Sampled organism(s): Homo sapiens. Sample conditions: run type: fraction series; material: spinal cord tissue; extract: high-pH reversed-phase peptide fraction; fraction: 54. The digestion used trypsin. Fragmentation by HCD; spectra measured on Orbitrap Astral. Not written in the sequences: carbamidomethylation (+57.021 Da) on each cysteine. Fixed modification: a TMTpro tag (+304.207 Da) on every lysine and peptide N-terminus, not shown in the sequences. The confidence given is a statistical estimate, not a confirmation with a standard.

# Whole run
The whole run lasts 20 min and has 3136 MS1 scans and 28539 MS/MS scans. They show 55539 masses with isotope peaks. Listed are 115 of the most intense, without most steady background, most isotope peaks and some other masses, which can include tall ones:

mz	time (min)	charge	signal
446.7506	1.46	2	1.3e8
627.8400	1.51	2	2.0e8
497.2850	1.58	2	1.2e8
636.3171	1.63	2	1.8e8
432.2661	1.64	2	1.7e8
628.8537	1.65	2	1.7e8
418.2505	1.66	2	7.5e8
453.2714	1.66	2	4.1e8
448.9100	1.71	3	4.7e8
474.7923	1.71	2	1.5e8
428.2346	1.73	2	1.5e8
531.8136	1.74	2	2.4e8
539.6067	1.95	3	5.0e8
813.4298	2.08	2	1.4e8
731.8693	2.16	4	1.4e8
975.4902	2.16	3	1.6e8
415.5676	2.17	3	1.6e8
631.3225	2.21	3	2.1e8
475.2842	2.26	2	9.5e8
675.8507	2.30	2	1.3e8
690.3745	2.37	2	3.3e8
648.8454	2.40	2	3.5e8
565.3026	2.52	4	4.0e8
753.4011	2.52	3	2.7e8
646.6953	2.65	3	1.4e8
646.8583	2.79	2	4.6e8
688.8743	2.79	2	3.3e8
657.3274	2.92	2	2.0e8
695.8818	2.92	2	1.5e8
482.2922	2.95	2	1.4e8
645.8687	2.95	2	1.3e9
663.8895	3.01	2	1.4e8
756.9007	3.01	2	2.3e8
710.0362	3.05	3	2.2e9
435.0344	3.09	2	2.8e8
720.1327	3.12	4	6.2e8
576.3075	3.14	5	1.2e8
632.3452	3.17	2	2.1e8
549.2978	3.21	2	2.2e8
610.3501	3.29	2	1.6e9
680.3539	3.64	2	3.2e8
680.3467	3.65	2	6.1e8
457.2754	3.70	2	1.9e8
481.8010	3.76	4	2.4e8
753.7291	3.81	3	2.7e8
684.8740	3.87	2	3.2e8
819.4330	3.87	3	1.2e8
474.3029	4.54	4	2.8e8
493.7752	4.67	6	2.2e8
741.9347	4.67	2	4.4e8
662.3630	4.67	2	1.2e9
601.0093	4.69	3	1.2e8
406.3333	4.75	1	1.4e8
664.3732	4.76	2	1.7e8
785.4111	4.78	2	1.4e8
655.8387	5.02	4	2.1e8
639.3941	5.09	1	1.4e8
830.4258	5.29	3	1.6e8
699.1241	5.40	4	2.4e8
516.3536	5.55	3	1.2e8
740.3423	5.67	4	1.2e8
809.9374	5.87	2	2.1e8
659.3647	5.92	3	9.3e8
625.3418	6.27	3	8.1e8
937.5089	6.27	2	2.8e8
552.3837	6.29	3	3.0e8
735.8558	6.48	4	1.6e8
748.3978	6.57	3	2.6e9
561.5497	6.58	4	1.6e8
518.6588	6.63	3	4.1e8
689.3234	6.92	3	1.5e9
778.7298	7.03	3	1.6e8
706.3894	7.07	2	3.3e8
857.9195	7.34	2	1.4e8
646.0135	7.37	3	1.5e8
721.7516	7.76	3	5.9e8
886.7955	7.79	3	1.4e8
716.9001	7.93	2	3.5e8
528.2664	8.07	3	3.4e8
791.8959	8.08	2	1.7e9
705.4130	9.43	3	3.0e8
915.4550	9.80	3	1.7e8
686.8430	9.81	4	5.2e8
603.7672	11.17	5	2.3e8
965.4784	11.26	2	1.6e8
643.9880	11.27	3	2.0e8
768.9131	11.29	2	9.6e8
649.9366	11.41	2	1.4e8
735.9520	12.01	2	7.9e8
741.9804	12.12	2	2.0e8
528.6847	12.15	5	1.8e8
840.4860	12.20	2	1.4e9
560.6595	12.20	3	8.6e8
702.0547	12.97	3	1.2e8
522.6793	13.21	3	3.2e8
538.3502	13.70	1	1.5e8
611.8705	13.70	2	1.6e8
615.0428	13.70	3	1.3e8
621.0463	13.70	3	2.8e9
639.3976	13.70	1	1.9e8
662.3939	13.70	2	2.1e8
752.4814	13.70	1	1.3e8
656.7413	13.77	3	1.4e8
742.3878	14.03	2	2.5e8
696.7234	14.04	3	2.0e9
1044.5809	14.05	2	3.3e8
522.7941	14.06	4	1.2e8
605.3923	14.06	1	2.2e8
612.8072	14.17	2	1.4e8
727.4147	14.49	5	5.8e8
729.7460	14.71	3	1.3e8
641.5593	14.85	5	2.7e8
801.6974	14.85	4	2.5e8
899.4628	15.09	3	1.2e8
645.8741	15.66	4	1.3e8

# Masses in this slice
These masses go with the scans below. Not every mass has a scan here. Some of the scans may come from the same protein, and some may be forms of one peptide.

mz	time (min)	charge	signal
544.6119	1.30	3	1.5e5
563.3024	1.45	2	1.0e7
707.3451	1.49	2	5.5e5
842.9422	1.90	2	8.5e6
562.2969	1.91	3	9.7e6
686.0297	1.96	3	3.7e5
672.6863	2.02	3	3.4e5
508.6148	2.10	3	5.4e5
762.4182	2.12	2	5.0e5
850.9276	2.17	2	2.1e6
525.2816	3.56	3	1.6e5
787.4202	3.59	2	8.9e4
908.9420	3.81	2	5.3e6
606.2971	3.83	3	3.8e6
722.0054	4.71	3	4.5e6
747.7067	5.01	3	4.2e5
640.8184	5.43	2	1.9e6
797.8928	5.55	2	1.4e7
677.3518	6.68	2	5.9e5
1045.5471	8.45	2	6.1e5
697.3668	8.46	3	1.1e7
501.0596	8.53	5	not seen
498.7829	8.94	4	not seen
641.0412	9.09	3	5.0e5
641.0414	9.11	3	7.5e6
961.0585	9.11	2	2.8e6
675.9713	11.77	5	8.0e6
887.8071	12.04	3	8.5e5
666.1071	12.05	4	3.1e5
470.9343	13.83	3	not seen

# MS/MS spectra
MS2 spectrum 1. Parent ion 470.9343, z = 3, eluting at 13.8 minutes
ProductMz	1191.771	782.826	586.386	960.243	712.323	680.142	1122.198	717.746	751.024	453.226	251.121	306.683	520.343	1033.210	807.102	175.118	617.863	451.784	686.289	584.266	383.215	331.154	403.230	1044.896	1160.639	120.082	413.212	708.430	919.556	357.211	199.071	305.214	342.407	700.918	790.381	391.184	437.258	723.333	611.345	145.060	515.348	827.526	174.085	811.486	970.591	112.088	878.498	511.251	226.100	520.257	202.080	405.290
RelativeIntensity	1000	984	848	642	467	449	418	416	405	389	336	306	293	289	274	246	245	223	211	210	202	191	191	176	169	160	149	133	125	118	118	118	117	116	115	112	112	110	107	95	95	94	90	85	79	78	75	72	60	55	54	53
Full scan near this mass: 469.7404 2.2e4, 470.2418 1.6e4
Assignment: LPALQMFMR 0.99
Source protein: 55 kDa erythrocyte membrane protein (MPP1, Q00013)
What each peak is:
112.088 → R-NH3 immonium
120.082 → F immonium
175.118 → y1
305.214 → tag ion
413.212 → y6++
453.226 → y3
515.348 → b2
520.257 → internal LQMF
584.266 → y4
586.386 → b3
712.323 → y5
827.526 → b5

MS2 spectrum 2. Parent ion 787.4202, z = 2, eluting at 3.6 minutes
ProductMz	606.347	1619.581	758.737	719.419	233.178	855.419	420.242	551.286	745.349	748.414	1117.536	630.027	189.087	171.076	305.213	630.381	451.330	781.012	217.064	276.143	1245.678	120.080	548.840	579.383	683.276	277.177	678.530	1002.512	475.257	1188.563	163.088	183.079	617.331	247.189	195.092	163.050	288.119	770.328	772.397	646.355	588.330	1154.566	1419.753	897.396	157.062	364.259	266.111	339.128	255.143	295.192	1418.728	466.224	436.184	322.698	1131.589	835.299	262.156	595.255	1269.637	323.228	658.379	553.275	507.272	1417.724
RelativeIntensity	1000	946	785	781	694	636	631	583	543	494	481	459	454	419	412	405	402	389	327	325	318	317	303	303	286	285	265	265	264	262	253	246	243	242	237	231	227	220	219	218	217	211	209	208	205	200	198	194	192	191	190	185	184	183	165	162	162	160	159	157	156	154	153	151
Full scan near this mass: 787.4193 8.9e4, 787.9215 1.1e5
Assignment: DSVICEDK 0.90
Source protein: Dystonin (DST, Q03001)
What each peak is:
305.213 → tag ion
420.242 → b1
507.272 → b2
588.330 → b3-H2O
606.347 → b3
719.419 → b4
855.419 → y4

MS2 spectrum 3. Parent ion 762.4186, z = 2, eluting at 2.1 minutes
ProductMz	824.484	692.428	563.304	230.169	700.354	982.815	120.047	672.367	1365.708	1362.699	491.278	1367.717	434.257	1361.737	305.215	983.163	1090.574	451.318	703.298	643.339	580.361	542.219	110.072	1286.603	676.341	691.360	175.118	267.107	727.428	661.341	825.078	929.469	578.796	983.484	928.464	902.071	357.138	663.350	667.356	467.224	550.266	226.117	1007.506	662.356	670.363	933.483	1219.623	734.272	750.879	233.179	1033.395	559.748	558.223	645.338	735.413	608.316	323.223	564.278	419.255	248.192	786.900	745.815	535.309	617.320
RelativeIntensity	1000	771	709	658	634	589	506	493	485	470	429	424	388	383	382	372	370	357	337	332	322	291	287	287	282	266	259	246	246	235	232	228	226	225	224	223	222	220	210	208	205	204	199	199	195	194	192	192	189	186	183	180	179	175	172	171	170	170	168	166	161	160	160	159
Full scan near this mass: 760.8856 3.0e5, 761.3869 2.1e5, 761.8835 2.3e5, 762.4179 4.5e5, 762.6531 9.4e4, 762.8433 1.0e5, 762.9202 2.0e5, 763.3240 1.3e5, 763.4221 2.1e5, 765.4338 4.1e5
Assignment: EEHPFEK 0.99
Source protein: Gamma-aminobutyric acid receptor-associated protein (GABARAP, O95166)
What each peak is:
110.072 → H immonium
305.215 → tag ion
434.257 → b1
451.318 → y1
535.309 → a2
563.304 → b2
580.361 → y2
672.367 → a3
700.354 → b3
727.428 → y3
824.484 → y4
1090.574 → y6

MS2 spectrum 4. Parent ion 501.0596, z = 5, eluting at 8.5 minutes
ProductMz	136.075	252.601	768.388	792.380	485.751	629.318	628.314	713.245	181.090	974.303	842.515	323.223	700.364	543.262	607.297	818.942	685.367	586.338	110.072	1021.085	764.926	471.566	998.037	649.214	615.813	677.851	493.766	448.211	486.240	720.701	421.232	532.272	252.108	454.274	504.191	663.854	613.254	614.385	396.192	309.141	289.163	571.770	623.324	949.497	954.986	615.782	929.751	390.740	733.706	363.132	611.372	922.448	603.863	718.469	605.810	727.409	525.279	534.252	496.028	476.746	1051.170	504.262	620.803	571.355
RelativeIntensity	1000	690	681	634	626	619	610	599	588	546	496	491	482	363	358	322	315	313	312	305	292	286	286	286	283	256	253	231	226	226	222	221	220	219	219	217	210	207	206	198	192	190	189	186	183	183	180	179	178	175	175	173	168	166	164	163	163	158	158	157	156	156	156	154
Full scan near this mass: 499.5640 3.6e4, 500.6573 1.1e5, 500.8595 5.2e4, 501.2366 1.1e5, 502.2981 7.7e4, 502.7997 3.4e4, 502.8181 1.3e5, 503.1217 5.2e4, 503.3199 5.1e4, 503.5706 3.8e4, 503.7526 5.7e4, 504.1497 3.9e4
Assignment: GHDLNEDGLVSWEEYK with an M+2 precursor 0.99
Source protein: Calumenin (CALU, O43852)
What each peak is:
110.072 → H immonium
136.075 → Y immonium
421.232 → b5++
476.746 → b6-H2O++
485.751 → b6++
534.252 → b7-H2O++
543.262 → b7++
571.770 → b8++
586.338 → a3
614.385 → y2
628.314 → b9++
677.851 → b10++
727.409 → b4

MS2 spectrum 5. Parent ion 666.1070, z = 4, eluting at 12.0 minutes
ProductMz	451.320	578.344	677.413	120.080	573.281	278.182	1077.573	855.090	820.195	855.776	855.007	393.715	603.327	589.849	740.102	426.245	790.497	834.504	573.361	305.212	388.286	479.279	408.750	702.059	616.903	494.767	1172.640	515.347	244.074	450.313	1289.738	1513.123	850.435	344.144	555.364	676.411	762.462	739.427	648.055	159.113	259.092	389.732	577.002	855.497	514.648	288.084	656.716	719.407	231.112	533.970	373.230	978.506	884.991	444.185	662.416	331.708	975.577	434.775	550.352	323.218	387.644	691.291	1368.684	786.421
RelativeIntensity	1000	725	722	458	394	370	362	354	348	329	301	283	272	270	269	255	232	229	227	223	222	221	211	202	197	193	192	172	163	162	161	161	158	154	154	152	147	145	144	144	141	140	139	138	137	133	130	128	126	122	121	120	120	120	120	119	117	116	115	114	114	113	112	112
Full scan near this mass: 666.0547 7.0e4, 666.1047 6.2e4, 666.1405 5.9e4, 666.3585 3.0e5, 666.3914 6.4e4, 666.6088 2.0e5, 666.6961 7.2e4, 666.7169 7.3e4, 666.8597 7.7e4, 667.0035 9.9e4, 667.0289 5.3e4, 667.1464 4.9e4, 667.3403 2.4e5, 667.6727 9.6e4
Assignment: SSVVLDDGLVQDEFSESVK 0.90
Source protein: Leucyl-cystinyl aminopeptidase (LNPEP, Q9UIQ6)
What each peak is:
120.080 → F immonium
288.084 → internal DDG
305.212 → tag ion
344.144 → internal LDD
451.320 → y1
479.279 → b2
550.352 → a3
578.344 → b3
677.413 → b4
790.497 → b5
1077.573 → b8
1172.640 → b9-H2O
1289.738 → b10

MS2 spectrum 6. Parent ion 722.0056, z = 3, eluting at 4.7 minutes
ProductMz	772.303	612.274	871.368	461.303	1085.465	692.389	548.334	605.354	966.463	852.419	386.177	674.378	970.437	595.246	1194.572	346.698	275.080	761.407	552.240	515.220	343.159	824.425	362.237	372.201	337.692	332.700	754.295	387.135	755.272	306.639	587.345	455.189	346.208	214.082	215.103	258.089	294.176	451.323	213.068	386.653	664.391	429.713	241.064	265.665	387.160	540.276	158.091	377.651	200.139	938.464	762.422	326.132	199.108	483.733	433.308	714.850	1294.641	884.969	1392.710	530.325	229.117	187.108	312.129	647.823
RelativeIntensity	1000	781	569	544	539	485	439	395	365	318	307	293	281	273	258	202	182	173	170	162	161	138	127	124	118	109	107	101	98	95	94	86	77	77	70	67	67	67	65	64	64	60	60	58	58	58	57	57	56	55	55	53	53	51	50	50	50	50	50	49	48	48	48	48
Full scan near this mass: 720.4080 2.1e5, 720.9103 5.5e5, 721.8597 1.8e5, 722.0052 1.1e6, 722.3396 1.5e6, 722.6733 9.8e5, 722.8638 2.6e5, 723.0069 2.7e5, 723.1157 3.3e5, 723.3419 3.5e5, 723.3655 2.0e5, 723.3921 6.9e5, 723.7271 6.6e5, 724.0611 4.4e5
Assignment: GVSGSCNIDVVCPEGD(-18.01)GR 0.85
Source protein: Protease 1 (P15636, Achromobacter lyticus), a common contaminant
What each peak is:
158.091 → y1-NH3
187.108 → internal VS
215.103 → internal DV
229.117 → internal ID
258.089 → internal CP
275.080 → internal CN
306.639 → y6++
312.129 → y3-NH3
343.159 → internal NID
362.237 → b1
377.651 → y7-H2O++
386.177 → y4
386.653 → y7++
387.135 → internal CPE
433.308 → a2
461.303 → b2
515.220 → y5
530.325 → b3-H2O
548.334 → b3
587.345 → b4-H2O
595.246 → y6-NH3
605.354 → b4
612.274 → y6
664.391 → a5
674.378 → b5-H2O
692.389 → b5
754.295 → y7-H2O
755.272 → y7-NH3
772.303 → y7
824.425 → a6
852.419 → b6
871.368 → y8
938.464 → a7
966.463 → b7
970.437 → y9
1085.465 → y10
1194.572 → b9
1392.710 → b11

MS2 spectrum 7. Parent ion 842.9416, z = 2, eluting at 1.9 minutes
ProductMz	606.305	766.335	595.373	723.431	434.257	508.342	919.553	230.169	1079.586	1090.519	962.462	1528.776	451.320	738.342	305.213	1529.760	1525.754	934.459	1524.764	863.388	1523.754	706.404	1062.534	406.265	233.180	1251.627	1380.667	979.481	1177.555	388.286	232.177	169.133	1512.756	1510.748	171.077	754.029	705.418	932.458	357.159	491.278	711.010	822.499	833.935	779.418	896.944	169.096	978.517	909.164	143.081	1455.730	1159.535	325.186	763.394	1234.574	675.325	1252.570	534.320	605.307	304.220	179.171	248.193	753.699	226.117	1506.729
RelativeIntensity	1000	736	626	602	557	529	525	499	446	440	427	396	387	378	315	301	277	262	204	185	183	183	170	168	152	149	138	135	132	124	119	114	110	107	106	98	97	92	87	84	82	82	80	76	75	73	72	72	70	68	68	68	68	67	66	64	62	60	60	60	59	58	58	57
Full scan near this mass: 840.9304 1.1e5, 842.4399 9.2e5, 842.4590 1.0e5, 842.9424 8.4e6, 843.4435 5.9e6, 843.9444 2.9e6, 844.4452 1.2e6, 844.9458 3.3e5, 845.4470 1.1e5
Assignment: EGDCPVQSGK 0.99
Source protein: Kininogen-1 (KNG1, P01042)
What each peak is:
305.213 → tag ion
325.186 → internal PVQ
357.159 → internal CPV
406.265 → a1
434.257 → b1
451.320 → y1
491.278 → b2
508.342 → y2
595.373 → y3
606.305 → b3
705.418 → y4-H2O
706.404 → y4-NH3
723.431 → y4
738.342 → a4
766.335 → b4
822.499 → y5
833.935 → parent-H2O++
863.388 → b5
919.553 → y6
934.459 → a6
962.462 → b6
1079.586 → y7
1090.519 → b7
1159.535 → b8-H2O
1177.555 → b8
1234.574 → b9
1251.627 → y9

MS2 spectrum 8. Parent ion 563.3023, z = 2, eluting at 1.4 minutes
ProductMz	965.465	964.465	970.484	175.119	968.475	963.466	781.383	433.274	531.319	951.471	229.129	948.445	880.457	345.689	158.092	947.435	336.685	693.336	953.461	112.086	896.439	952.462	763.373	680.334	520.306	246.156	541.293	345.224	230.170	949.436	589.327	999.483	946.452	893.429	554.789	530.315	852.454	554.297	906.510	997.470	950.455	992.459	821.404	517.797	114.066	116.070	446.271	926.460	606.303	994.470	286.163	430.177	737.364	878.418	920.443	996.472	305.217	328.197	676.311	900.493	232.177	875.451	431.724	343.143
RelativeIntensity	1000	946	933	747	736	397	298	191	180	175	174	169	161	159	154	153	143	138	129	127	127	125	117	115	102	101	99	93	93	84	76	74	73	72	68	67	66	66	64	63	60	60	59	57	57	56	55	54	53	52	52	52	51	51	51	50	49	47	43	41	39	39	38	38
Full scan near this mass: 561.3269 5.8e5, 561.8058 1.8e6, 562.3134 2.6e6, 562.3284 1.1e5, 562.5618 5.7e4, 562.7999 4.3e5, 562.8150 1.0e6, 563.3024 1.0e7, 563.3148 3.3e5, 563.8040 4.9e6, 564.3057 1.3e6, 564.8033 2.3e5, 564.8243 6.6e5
Assignment: QSCTVAR 0.99
Source protein: 55 kDa erythrocyte membrane protein (MPP1, Q00013)
What each peak is:
112.086 → R-NH3 immonium
158.092 → y1-NH3
175.119 → y1
229.129 → y2-NH3
246.156 → y2
328.197 → y3-NH3
345.224 → y3
433.274 → b1
446.271 → y4
520.306 → b2
554.297 → parent-H2O++
554.789 → parent-NH3++
606.303 → y5
676.311 → y6-NH3
680.334 → b3
693.336 → y6
763.373 → b4-H2O
781.383 → b4
852.454 → a5
880.457 → b5

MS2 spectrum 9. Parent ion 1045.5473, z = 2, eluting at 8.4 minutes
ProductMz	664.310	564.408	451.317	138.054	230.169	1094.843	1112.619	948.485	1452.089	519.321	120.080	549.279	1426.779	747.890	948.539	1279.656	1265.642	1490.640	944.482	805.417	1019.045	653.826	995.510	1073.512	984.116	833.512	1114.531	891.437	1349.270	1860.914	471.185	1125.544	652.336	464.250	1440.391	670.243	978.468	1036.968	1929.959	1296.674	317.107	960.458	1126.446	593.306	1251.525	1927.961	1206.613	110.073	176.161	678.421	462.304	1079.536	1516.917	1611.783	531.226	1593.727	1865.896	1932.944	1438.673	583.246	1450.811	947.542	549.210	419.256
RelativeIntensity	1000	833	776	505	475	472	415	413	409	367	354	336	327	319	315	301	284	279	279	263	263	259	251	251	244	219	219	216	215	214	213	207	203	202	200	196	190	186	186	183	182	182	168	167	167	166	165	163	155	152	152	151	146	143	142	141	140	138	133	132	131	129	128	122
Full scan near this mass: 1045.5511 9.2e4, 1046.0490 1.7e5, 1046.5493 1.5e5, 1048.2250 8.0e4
Assignment: EDDLNSFNATDLK 0.99
Source protein: Leukotriene A-4 hydrolase (LTA4H, P09960)
What each peak is:
120.080 → F immonium
451.317 → y1
549.279 → b2
564.408 → y2
664.310 → b3
833.512 → y5-H2O
891.437 → b5
947.542 → y6-H2O
948.539 → y6-NH3
960.458 → b6-H2O
978.468 → b6
1112.619 → y7
1125.544 → b7
1296.674 → y9-NH3
1426.779 → y10

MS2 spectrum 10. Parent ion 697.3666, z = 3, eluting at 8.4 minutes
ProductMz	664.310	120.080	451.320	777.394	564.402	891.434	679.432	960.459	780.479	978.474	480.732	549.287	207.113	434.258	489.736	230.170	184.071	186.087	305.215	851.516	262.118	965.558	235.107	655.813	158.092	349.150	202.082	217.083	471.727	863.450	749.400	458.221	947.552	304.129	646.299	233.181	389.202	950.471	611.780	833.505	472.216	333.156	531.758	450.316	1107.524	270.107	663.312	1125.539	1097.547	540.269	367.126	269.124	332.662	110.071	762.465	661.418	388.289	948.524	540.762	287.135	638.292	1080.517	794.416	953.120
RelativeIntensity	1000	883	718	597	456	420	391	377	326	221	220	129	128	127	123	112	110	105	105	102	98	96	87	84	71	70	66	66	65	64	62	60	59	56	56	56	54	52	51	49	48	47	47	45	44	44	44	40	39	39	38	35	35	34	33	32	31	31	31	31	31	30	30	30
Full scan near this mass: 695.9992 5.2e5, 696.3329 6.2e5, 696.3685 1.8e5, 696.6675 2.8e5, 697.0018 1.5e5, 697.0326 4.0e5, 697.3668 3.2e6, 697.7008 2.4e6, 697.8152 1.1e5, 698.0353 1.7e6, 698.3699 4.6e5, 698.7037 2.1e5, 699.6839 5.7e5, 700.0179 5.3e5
The same neutral mass as scan 9, at another charge and at about the same time. Recurring here: scan 9's b2, b3, b5, b6, b7, y1 and y2.
Assignment: EDDLNSFNATDLK 0.99
Source protein: Leukotriene A-4 hydrolase (LTA4H, P09960)
What each peak is:
120.080 → F immonium
158.092 → internal NA-CO
184.071 → internal NS-H2O
186.087 → internal NA
202.082 → internal NS
207.113 → internal SF-CO
217.083 → internal TD
235.107 → internal SF
262.118 → internal FN
269.124 → internal NAT-H2O
287.135 → internal NAT
305.215 → tag ion
333.156 → internal FNA
349.150 → internal NSF
434.258 → b1
451.320 → y1
549.287 → b2
564.402 → y2
646.299 → b3-H2O
661.418 → y3-H2O
664.310 → b3
679.432 → y3
749.400 → a4
762.465 → y4-H2O
777.394 → b4
780.479 → y4
833.505 → y5-H2O
851.516 → y5
891.434 → b5
947.552 → y6-H2O
948.524 → y6-NH3
950.471 → a6
960.459 → b6-H2O
965.558 → y6
978.474 → b6
1097.547 → a7
1107.524 → b7-H2O
1125.539 → b7

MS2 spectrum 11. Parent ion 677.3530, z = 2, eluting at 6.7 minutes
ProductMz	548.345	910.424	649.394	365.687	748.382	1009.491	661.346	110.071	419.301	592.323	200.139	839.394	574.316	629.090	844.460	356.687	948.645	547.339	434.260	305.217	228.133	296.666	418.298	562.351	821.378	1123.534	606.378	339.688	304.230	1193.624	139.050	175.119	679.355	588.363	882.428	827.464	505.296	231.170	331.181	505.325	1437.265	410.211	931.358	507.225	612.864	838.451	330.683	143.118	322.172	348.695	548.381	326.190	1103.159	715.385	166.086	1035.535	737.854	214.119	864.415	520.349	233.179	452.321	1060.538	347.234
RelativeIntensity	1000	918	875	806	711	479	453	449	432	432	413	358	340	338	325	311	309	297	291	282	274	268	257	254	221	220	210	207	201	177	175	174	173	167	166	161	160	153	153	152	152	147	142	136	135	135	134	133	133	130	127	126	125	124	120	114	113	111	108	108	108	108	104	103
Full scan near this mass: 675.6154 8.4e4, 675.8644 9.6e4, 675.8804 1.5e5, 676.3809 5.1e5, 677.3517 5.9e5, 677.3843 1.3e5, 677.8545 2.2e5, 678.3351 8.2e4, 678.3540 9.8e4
Assignment: EASSCAVNLV 0.99
Source protein: STE20/SPS1-related proline-alanine-rich protein kinase (STK39, Q9UEW8)
What each peak is:
231.170 → y2
434.260 → b1
505.296 → b2
574.316 → b3-H2O
592.323 → b3
661.346 → b4-H2O
679.355 → b4
821.378 → b5-H2O
839.394 → b5
882.428 → a6
910.424 → b6
1009.491 → b7
1123.534 → b8

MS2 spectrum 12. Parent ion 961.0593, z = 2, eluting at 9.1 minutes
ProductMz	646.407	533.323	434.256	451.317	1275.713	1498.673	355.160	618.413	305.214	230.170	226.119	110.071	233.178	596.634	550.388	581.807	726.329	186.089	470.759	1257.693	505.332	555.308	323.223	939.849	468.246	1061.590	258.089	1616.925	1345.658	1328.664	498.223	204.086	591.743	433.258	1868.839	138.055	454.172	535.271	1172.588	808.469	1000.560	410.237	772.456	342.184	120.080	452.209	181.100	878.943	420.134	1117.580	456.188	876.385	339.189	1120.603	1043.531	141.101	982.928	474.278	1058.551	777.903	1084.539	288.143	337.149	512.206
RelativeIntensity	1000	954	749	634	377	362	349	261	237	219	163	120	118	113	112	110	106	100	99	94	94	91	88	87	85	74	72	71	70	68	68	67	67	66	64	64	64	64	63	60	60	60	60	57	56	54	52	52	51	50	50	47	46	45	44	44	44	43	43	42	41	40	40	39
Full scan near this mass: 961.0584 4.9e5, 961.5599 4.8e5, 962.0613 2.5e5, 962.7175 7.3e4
Assignment: EVIPQEIEEVK 0.99
Source protein: Dystonin (DST, Q03001)
What each peak is:
226.119 → internal PQ
305.214 → tag ion
337.149 → internal PQE-H2O
355.160 → internal PQE
434.256 → b1
451.317 → y1
468.246 → internal IPQE
505.332 → a2
533.323 → b2
550.388 → y2
618.413 → a3
646.407 → b3
726.329 → internal PQEIEE
808.469 → y4
1000.560 → b6
1257.693 → y8-H2O
1275.713 → y8

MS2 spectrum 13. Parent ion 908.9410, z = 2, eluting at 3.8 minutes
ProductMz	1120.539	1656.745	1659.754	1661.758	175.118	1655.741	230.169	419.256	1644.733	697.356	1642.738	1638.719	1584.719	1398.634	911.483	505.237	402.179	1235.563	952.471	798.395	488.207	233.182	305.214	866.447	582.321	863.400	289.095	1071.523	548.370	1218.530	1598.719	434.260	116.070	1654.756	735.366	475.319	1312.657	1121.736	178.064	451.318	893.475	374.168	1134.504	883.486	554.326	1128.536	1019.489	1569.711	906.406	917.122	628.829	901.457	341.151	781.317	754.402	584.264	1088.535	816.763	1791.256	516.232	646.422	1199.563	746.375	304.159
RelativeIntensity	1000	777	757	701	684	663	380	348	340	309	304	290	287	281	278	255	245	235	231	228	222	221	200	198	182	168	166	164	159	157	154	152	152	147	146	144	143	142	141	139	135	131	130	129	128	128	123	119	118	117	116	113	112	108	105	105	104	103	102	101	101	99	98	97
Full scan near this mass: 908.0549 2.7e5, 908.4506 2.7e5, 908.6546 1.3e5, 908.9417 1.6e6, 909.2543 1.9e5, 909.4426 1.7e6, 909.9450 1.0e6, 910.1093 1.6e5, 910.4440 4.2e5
Assignment: NYDTICQINSER 0.99
Source protein: Dystonin (DST, Q03001)
What each peak is:
175.118 → y1
304.159 → y2
305.214 → tag ion
374.168 → y3-NH3
402.179 → internal ICQ
419.256 → b1
488.207 → y4-NH3
505.237 → y4
554.326 → a2
582.321 → b2
697.356 → b3
746.375 → y6
798.395 → b4
883.486 → a5
893.475 → b5-H2O
906.406 → y7
911.483 → b5
1019.489 → y8
1071.523 → b6
1120.539 → y9
1199.563 → b7
1218.530 → y10-NH3
1235.563 → y10
1312.657 → b8
1398.634 → y11
1642.738 → b11

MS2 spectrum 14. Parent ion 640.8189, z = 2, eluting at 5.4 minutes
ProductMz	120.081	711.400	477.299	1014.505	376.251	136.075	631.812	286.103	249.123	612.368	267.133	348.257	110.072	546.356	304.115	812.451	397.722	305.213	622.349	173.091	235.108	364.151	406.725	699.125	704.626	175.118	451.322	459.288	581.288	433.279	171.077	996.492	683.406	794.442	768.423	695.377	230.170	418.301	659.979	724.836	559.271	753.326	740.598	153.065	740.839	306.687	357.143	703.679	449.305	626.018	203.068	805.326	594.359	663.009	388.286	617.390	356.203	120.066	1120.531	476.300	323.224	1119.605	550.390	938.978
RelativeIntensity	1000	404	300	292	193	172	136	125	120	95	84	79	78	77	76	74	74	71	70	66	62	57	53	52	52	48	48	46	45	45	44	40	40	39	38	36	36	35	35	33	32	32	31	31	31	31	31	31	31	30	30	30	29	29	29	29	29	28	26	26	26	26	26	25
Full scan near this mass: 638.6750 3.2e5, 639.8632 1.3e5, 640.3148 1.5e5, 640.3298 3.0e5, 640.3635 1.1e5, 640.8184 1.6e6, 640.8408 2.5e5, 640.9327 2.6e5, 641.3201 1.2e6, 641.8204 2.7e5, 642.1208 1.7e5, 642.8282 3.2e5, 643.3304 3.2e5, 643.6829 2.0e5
Assignment: ATYATSDFT 0.99
Source protein: Protease 1 (P15636, Achromobacter lyticus), a common contaminant
What each peak is:
120.066 → y1
120.081 → F immonium
136.075 → Y immonium
173.091 → internal AT
203.068 → internal SD
235.108 → internal YA
249.123 → y2-H2O
267.133 → y2
286.103 → internal TSD-H2O
304.115 → internal TSD
305.213 → tag ion
348.257 → a1
364.151 → y3-H2O
376.251 → b1
449.305 → a2
459.288 → b2-H2O
477.299 → b2
612.368 → a3
622.349 → b3-H2O
631.812 → parent-H2O++
683.406 → a4
711.400 → b4
794.442 → b5-H2O
812.451 → b5
996.492 → b7-H2O
1014.505 → b7

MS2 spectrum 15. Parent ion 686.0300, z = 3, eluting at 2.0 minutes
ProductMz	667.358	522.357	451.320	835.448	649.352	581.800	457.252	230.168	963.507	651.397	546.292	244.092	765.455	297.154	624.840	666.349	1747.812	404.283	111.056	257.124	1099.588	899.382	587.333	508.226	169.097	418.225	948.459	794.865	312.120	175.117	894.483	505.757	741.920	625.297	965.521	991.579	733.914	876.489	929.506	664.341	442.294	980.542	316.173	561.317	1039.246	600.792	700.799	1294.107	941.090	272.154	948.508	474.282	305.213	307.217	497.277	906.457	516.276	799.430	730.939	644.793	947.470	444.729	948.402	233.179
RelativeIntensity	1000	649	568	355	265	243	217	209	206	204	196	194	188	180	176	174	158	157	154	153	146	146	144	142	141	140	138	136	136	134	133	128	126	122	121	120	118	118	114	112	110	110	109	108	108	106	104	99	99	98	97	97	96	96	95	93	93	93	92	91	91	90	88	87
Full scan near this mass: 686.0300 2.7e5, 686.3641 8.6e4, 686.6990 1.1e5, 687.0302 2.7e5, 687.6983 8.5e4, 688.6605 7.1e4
Assignment: STSSPAQQAENEAK 0.99
Source protein: NSFL1 cofactor p47 (NSFL1C, Q9UNZ2)
What each peak is:
297.154 → internal PAQ
305.213 → tag ion
451.320 → y1
522.357 → y2
625.297 → internal PAQQAE
649.352 → b4-H2O
651.397 → y3
667.358 → b4
835.448 → b6
894.483 → y5
963.507 → b7
965.521 → y6

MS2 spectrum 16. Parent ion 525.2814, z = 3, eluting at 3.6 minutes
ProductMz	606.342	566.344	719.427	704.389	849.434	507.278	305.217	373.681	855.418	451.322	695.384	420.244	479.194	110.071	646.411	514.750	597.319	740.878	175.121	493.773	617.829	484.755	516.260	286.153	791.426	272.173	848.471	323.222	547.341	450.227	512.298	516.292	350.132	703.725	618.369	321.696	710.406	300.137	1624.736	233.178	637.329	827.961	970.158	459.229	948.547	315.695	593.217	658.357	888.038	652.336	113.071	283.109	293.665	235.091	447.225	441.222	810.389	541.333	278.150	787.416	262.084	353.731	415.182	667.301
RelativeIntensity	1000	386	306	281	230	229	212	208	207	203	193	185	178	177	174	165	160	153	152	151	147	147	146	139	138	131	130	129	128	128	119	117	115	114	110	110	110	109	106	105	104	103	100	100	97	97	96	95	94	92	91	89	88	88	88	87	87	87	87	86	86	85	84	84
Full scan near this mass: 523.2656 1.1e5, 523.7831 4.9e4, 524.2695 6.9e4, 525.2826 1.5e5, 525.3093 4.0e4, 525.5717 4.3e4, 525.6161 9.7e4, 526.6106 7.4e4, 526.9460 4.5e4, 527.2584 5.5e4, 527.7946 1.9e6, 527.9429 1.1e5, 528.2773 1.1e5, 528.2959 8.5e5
The same neutral mass as scan 2, at another charge and at about the same time. The peaks in common include scan 2's b1, b2, b3, b4 and y4.
Assignment: DSVICEDK 0.99
Source protein: Dystonin (DST, Q03001)
What each peak is:
305.217 → tag ion
420.244 → b1
451.322 → y1
484.755 → y5++
507.278 → b2
566.344 → y2
606.342 → b3
695.384 → y3
719.427 → b4
855.418 → y4

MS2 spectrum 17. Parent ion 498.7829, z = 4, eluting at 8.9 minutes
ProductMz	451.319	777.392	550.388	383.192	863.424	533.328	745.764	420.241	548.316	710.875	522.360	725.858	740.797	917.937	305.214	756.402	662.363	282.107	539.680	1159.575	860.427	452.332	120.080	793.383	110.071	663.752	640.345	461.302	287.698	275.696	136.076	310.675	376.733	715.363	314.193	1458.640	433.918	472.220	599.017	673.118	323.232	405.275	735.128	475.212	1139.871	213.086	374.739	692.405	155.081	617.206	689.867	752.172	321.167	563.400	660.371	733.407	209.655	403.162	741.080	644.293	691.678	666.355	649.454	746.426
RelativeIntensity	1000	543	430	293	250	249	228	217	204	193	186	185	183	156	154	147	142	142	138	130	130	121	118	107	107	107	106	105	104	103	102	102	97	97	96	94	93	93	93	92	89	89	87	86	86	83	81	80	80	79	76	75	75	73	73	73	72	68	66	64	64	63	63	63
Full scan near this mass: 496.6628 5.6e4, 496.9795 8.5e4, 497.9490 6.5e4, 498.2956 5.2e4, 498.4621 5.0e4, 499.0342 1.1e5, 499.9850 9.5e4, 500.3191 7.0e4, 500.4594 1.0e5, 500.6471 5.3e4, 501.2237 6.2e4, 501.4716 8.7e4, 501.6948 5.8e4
Assignment: DLEDPGIDPSVVK 0.99
Source protein: Dystonin (DST, Q03001)
What each peak is:
275.696 → y2++
305.214 → tag ion
383.192 → internal DPGI
420.241 → b1
451.319 → y1
533.328 → b2
550.388 → y2
649.454 → y3
662.363 → b3
777.392 → b4
1159.575 → b8

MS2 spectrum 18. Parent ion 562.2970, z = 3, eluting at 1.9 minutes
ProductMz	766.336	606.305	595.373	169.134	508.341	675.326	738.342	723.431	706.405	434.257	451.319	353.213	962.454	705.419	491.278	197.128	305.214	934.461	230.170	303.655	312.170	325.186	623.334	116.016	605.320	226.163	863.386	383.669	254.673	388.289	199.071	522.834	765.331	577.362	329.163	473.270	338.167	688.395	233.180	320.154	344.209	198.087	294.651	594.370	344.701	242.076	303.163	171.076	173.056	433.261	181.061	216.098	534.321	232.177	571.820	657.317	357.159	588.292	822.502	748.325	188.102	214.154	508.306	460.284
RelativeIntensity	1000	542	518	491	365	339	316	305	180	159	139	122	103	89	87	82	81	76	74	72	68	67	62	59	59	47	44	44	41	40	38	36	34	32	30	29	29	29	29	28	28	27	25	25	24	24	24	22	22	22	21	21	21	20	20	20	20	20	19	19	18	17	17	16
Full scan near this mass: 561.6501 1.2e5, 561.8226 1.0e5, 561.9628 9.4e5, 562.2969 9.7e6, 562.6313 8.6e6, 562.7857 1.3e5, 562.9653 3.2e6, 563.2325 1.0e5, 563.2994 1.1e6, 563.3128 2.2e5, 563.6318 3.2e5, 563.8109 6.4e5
Same neutral mass as scan 7, in a different charge state and at about the same time. Recurring here: that scan's b4, b5, b6, y1, y2, y3, y4 and y5.
Assignment: EGDCPVQSGK 0.99
Source protein: Kininogen-1 (KNG1, P01042)
What each peak is:
169.134 → internal PV-CO
173.056 → internal GD
188.102 → internal QS-CO
197.128 → internal PV
198.087 → internal QS-H2O
216.098 → internal QS
226.163 → y1++
254.673 → y2++
305.214 → tag ion
325.186 → internal PVQ
353.213 → y4-H2O++
357.159 → internal CPV
434.257 → b1
451.319 → y1
460.284 → y6++
473.270 → b2-H2O
491.278 → b2
508.341 → y2
577.362 → y3-H2O
588.292 → b3-H2O
595.373 → y3
606.305 → b3
705.419 → y4-H2O
706.405 → y4-NH3
723.431 → y4
738.342 → a4
748.325 → b4-H2O
766.336 → b4
822.502 → y5
863.386 → b5
934.461 → a6
962.454 → b6

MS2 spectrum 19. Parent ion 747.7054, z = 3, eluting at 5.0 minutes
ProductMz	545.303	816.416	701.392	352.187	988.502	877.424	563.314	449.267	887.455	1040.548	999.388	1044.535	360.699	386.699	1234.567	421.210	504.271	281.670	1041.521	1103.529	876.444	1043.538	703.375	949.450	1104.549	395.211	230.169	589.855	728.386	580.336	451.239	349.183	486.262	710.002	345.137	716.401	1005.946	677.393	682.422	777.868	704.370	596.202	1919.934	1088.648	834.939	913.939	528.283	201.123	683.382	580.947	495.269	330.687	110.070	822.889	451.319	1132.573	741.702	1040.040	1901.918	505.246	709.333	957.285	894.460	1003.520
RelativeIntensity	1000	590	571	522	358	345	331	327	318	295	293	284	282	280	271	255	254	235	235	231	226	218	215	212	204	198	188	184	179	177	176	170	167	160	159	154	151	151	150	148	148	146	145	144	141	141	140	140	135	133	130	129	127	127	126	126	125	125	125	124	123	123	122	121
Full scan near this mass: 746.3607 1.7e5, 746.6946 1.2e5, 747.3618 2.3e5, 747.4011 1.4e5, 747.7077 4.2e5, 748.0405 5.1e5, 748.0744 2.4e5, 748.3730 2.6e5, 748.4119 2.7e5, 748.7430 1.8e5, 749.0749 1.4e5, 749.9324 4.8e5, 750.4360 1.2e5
Assignment: GSNR(+0.98)SSLMDTADGVPVSSR 0.80 or GSN(+0.98)RSSLMDTADGVPVSSR 0.10
Source protein: Disco-interacting protein 2 homolog B (DIP2B, Q9P265)
What each peak is for the leading candidate:
201.123 → internal SL
345.137 → internal TADG
349.183 → y3
352.187 → b4-NH3++
360.699 → b4++
395.211 → b5-H2O++
449.267 → b2
495.269 → b7-H2O++
504.271 → b7++
545.303 → y5
563.314 → b3
683.382 → y7-H2O
701.392 → y7
703.375 → b4-NH3
709.333 → y14-NH3++
741.702 → parent-H2O+++
816.416 → y8
876.444 → b6-H2O
877.424 → b6-NH3
887.455 → y9
894.460 → b6
988.502 → y10
1103.529 → y11
1234.567 → y12

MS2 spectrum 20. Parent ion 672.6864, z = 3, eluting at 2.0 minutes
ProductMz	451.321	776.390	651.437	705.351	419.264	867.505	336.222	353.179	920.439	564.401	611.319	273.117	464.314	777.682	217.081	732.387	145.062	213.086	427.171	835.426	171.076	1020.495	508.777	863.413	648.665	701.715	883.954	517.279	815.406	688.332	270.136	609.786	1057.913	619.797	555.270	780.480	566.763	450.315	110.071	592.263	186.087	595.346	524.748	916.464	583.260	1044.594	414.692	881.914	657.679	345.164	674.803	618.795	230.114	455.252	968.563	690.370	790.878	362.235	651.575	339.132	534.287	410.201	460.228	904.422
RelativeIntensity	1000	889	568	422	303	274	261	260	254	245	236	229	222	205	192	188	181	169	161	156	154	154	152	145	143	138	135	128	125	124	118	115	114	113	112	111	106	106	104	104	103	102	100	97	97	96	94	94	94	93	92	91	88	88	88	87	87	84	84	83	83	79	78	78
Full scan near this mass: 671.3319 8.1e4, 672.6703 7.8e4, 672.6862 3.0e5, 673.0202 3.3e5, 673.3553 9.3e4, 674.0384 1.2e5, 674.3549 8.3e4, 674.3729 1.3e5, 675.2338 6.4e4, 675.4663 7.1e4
Assignment: NDNGASGQTSESIK 0.99
Source protein: SAFB-like transcription modulator (SLTM, Q9NWH9)
What each peak is:
145.062 → internal SG
186.087 → internal GQ
217.081 → internal SE
230.114 → internal QT
273.117 → internal SGQ
419.264 → b1
451.321 → y1
534.287 → b2
564.401 → y2
651.437 → y3
688.332 → b4-NH3
705.351 → b4
776.390 → b5
780.480 → y4
790.878 → y13-NH3++
835.426 → a6
863.413 → b6
867.505 → y5
920.439 → b7
968.563 → y6

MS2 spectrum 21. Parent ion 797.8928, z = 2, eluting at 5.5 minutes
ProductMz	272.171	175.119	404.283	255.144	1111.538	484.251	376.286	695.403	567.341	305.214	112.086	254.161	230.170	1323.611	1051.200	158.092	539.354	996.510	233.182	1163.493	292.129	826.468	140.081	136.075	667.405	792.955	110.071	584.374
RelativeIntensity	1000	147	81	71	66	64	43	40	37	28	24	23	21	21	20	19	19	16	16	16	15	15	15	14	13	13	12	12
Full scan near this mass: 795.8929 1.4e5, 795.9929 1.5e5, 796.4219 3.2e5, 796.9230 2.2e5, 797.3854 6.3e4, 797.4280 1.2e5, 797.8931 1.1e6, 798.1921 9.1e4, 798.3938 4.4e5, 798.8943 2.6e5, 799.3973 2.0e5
Assignment: VYQWDDPDPR 0.99
Source protein: Fatty acid synthase (FASN, P49327)
What each peak is:
112.086 → R-NH3 immonium
136.075 → Y immonium
158.092 → y1-NH3
175.119 → y1
254.161 → y2-H2O
255.144 → y2-NH3
272.171 → y2
292.129 → internal YQ
305.214 → tag ion
376.286 → a1
404.283 → b1
484.251 → y4
539.354 → a2
567.341 → b2
667.405 → a3
695.403 → b3
996.510 → b5
1111.538 → b6
1323.611 → b8

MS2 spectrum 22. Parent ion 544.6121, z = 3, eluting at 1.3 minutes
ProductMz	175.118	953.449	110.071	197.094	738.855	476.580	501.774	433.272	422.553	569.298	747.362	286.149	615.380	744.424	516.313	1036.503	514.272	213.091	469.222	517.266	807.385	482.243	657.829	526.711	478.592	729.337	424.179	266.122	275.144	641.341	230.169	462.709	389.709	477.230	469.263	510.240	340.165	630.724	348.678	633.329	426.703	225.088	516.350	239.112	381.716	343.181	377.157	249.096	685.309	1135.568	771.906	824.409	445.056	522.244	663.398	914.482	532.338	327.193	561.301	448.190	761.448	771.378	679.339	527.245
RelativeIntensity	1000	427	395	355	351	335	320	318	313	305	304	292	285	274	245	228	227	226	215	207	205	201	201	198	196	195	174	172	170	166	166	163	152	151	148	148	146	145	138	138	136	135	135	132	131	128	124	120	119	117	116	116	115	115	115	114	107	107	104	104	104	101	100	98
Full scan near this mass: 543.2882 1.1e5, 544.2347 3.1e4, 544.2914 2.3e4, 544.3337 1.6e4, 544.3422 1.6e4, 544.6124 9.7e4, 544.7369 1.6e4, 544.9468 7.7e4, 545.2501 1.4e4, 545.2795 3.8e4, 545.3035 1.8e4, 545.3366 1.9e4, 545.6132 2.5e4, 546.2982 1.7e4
Assignment: QVM(+15.99)EQHQQQR 0.99
Source protein: Ena/VASP-like protein (EVL, Q9UI08)
What each peak is:
110.071 → H immonium
175.118 → y1
286.149 → y2-NH3
340.165 → y5-NH3++
348.678 → y5++
433.272 → b1
477.230 → y7++
532.338 → b2
615.380 → b3-CH4SO
807.385 → y6-NH3
824.409 → y6
953.449 → y7

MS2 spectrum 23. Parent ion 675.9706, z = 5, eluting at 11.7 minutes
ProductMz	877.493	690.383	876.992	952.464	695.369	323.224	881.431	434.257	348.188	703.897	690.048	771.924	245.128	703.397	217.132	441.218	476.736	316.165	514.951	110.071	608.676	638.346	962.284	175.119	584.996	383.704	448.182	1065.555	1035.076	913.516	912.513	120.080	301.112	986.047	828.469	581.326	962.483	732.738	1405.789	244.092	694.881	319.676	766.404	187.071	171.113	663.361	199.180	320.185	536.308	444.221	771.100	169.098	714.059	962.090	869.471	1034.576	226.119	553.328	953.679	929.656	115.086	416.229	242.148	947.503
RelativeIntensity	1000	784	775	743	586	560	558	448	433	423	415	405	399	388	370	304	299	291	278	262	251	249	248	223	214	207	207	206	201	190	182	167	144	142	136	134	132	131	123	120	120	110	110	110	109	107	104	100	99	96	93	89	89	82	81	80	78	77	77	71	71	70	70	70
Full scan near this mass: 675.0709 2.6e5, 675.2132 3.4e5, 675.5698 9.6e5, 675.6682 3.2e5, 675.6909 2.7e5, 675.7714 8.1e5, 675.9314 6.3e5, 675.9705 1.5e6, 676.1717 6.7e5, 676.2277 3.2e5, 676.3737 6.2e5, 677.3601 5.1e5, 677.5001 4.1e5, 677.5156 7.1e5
Assignment: M(+15.99)AATELRGVVGPGPAAIAALGGGGAGPPVVGGGGGR with an M+1 precursor 0.60
Source protein: Oxysterol-binding protein 1 (OSBP, P22059), if the peptide is right
What each peak is:
175.119 → y1
694.881 → b11-NH3++
695.369 → b4
703.397 → b11++
703.897 → b11++ 13C
771.924 → b13-NH3++
1405.789 → b11

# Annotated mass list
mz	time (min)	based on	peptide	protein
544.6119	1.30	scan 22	QVM(+15.99)EQHQQQR	EVL
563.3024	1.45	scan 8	QSCTVAR	MPP1
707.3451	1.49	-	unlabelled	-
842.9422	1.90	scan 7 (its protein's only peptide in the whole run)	EGDCPVQSGK	KNG1 (rests on one peptide)
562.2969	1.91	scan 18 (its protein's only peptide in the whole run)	EGDCPVQSGK	KNG1 (rests on one peptide)
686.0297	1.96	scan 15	STSSPAQQAENEAK	NSFL1C
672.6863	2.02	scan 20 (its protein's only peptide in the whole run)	NDNGASGQTSESIK	SLTM (rests on one peptide)
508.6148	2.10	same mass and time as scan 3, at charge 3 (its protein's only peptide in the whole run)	EEHPFEK	GABARAP (rests on one peptide)
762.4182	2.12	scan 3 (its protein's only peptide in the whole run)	EEHPFEK	GABARAP (rests on one peptide)
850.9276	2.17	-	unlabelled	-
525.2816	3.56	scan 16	DSVICEDK	DST
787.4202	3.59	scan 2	DSVICEDK	DST
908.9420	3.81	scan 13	NYDTICQINSER	DST
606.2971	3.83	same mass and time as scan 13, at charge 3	NYDTICQINSER	DST
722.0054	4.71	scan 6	GVSGSCNIDVVCPEGD(-18.01)GR	Protease 1 (P15636) of Achromobacter lyticus, a contaminant
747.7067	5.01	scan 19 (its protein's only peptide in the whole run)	GSNR(+0.98)SSLMDTADGVPVSSR (site uncertain)	DIP2B (rests on one peptide)
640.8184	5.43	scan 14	ATYATSDFT	Protease 1 (P15636) of Achromobacter lyticus, a contaminant
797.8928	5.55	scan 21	VYQWDDPDPR	FASN
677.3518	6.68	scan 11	EASSCAVNLV	STK39
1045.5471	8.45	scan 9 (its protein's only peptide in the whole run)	EDDLNSFNATDLK	LTA4H (rests on one peptide)
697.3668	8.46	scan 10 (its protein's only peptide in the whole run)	EDDLNSFNATDLK	LTA4H (rests on one peptide)
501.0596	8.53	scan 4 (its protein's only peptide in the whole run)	GHDLNEDGLVSWEEYK with an M+2 precursor	CALU (rests on one peptide)
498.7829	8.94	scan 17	DLEDPGIDPSVVK	DST
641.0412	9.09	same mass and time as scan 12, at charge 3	EVIPQEIEEVK	DST
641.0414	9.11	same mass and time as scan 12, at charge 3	EVIPQEIEEVK	DST
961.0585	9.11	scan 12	EVIPQEIEEVK	DST
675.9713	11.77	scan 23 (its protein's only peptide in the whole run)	M(+15.99)AATELRGVVGPGPAAIAALGGGGAGPPVVGGGGGR with an M+1 precursor (uncertain)	OSBP, if the peptide is right (rests on one peptide)
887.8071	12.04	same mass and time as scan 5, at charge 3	SSVVLDDGLVQDEFSESVK	LNPEP
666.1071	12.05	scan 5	SSVVLDDGLVQDEFSESVK	LNPEP
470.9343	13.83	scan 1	LPALQMFMR	MPP1

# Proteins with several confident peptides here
- Scans 1 and 8: 2 peptides of 55 kDa erythrocyte membrane protein (MPP1, Q00013). These scans cover residues 92-98 and 156-164 of its 466 residues.
- Scans 2, 12, 13, 16 and 17: 4 peptides of Dystonin (DST, Q03001). These scans cover residues 396-403, 5917-5928, 6183-6195 and 7060-7070 of its 7570 residues.
- Scans 6 and 14: 2 peptides of Protease 1 (P15636, Achromobacter lyticus), a common contaminant. These scans cover residues 206-223 and 312-320 of its 653 residues.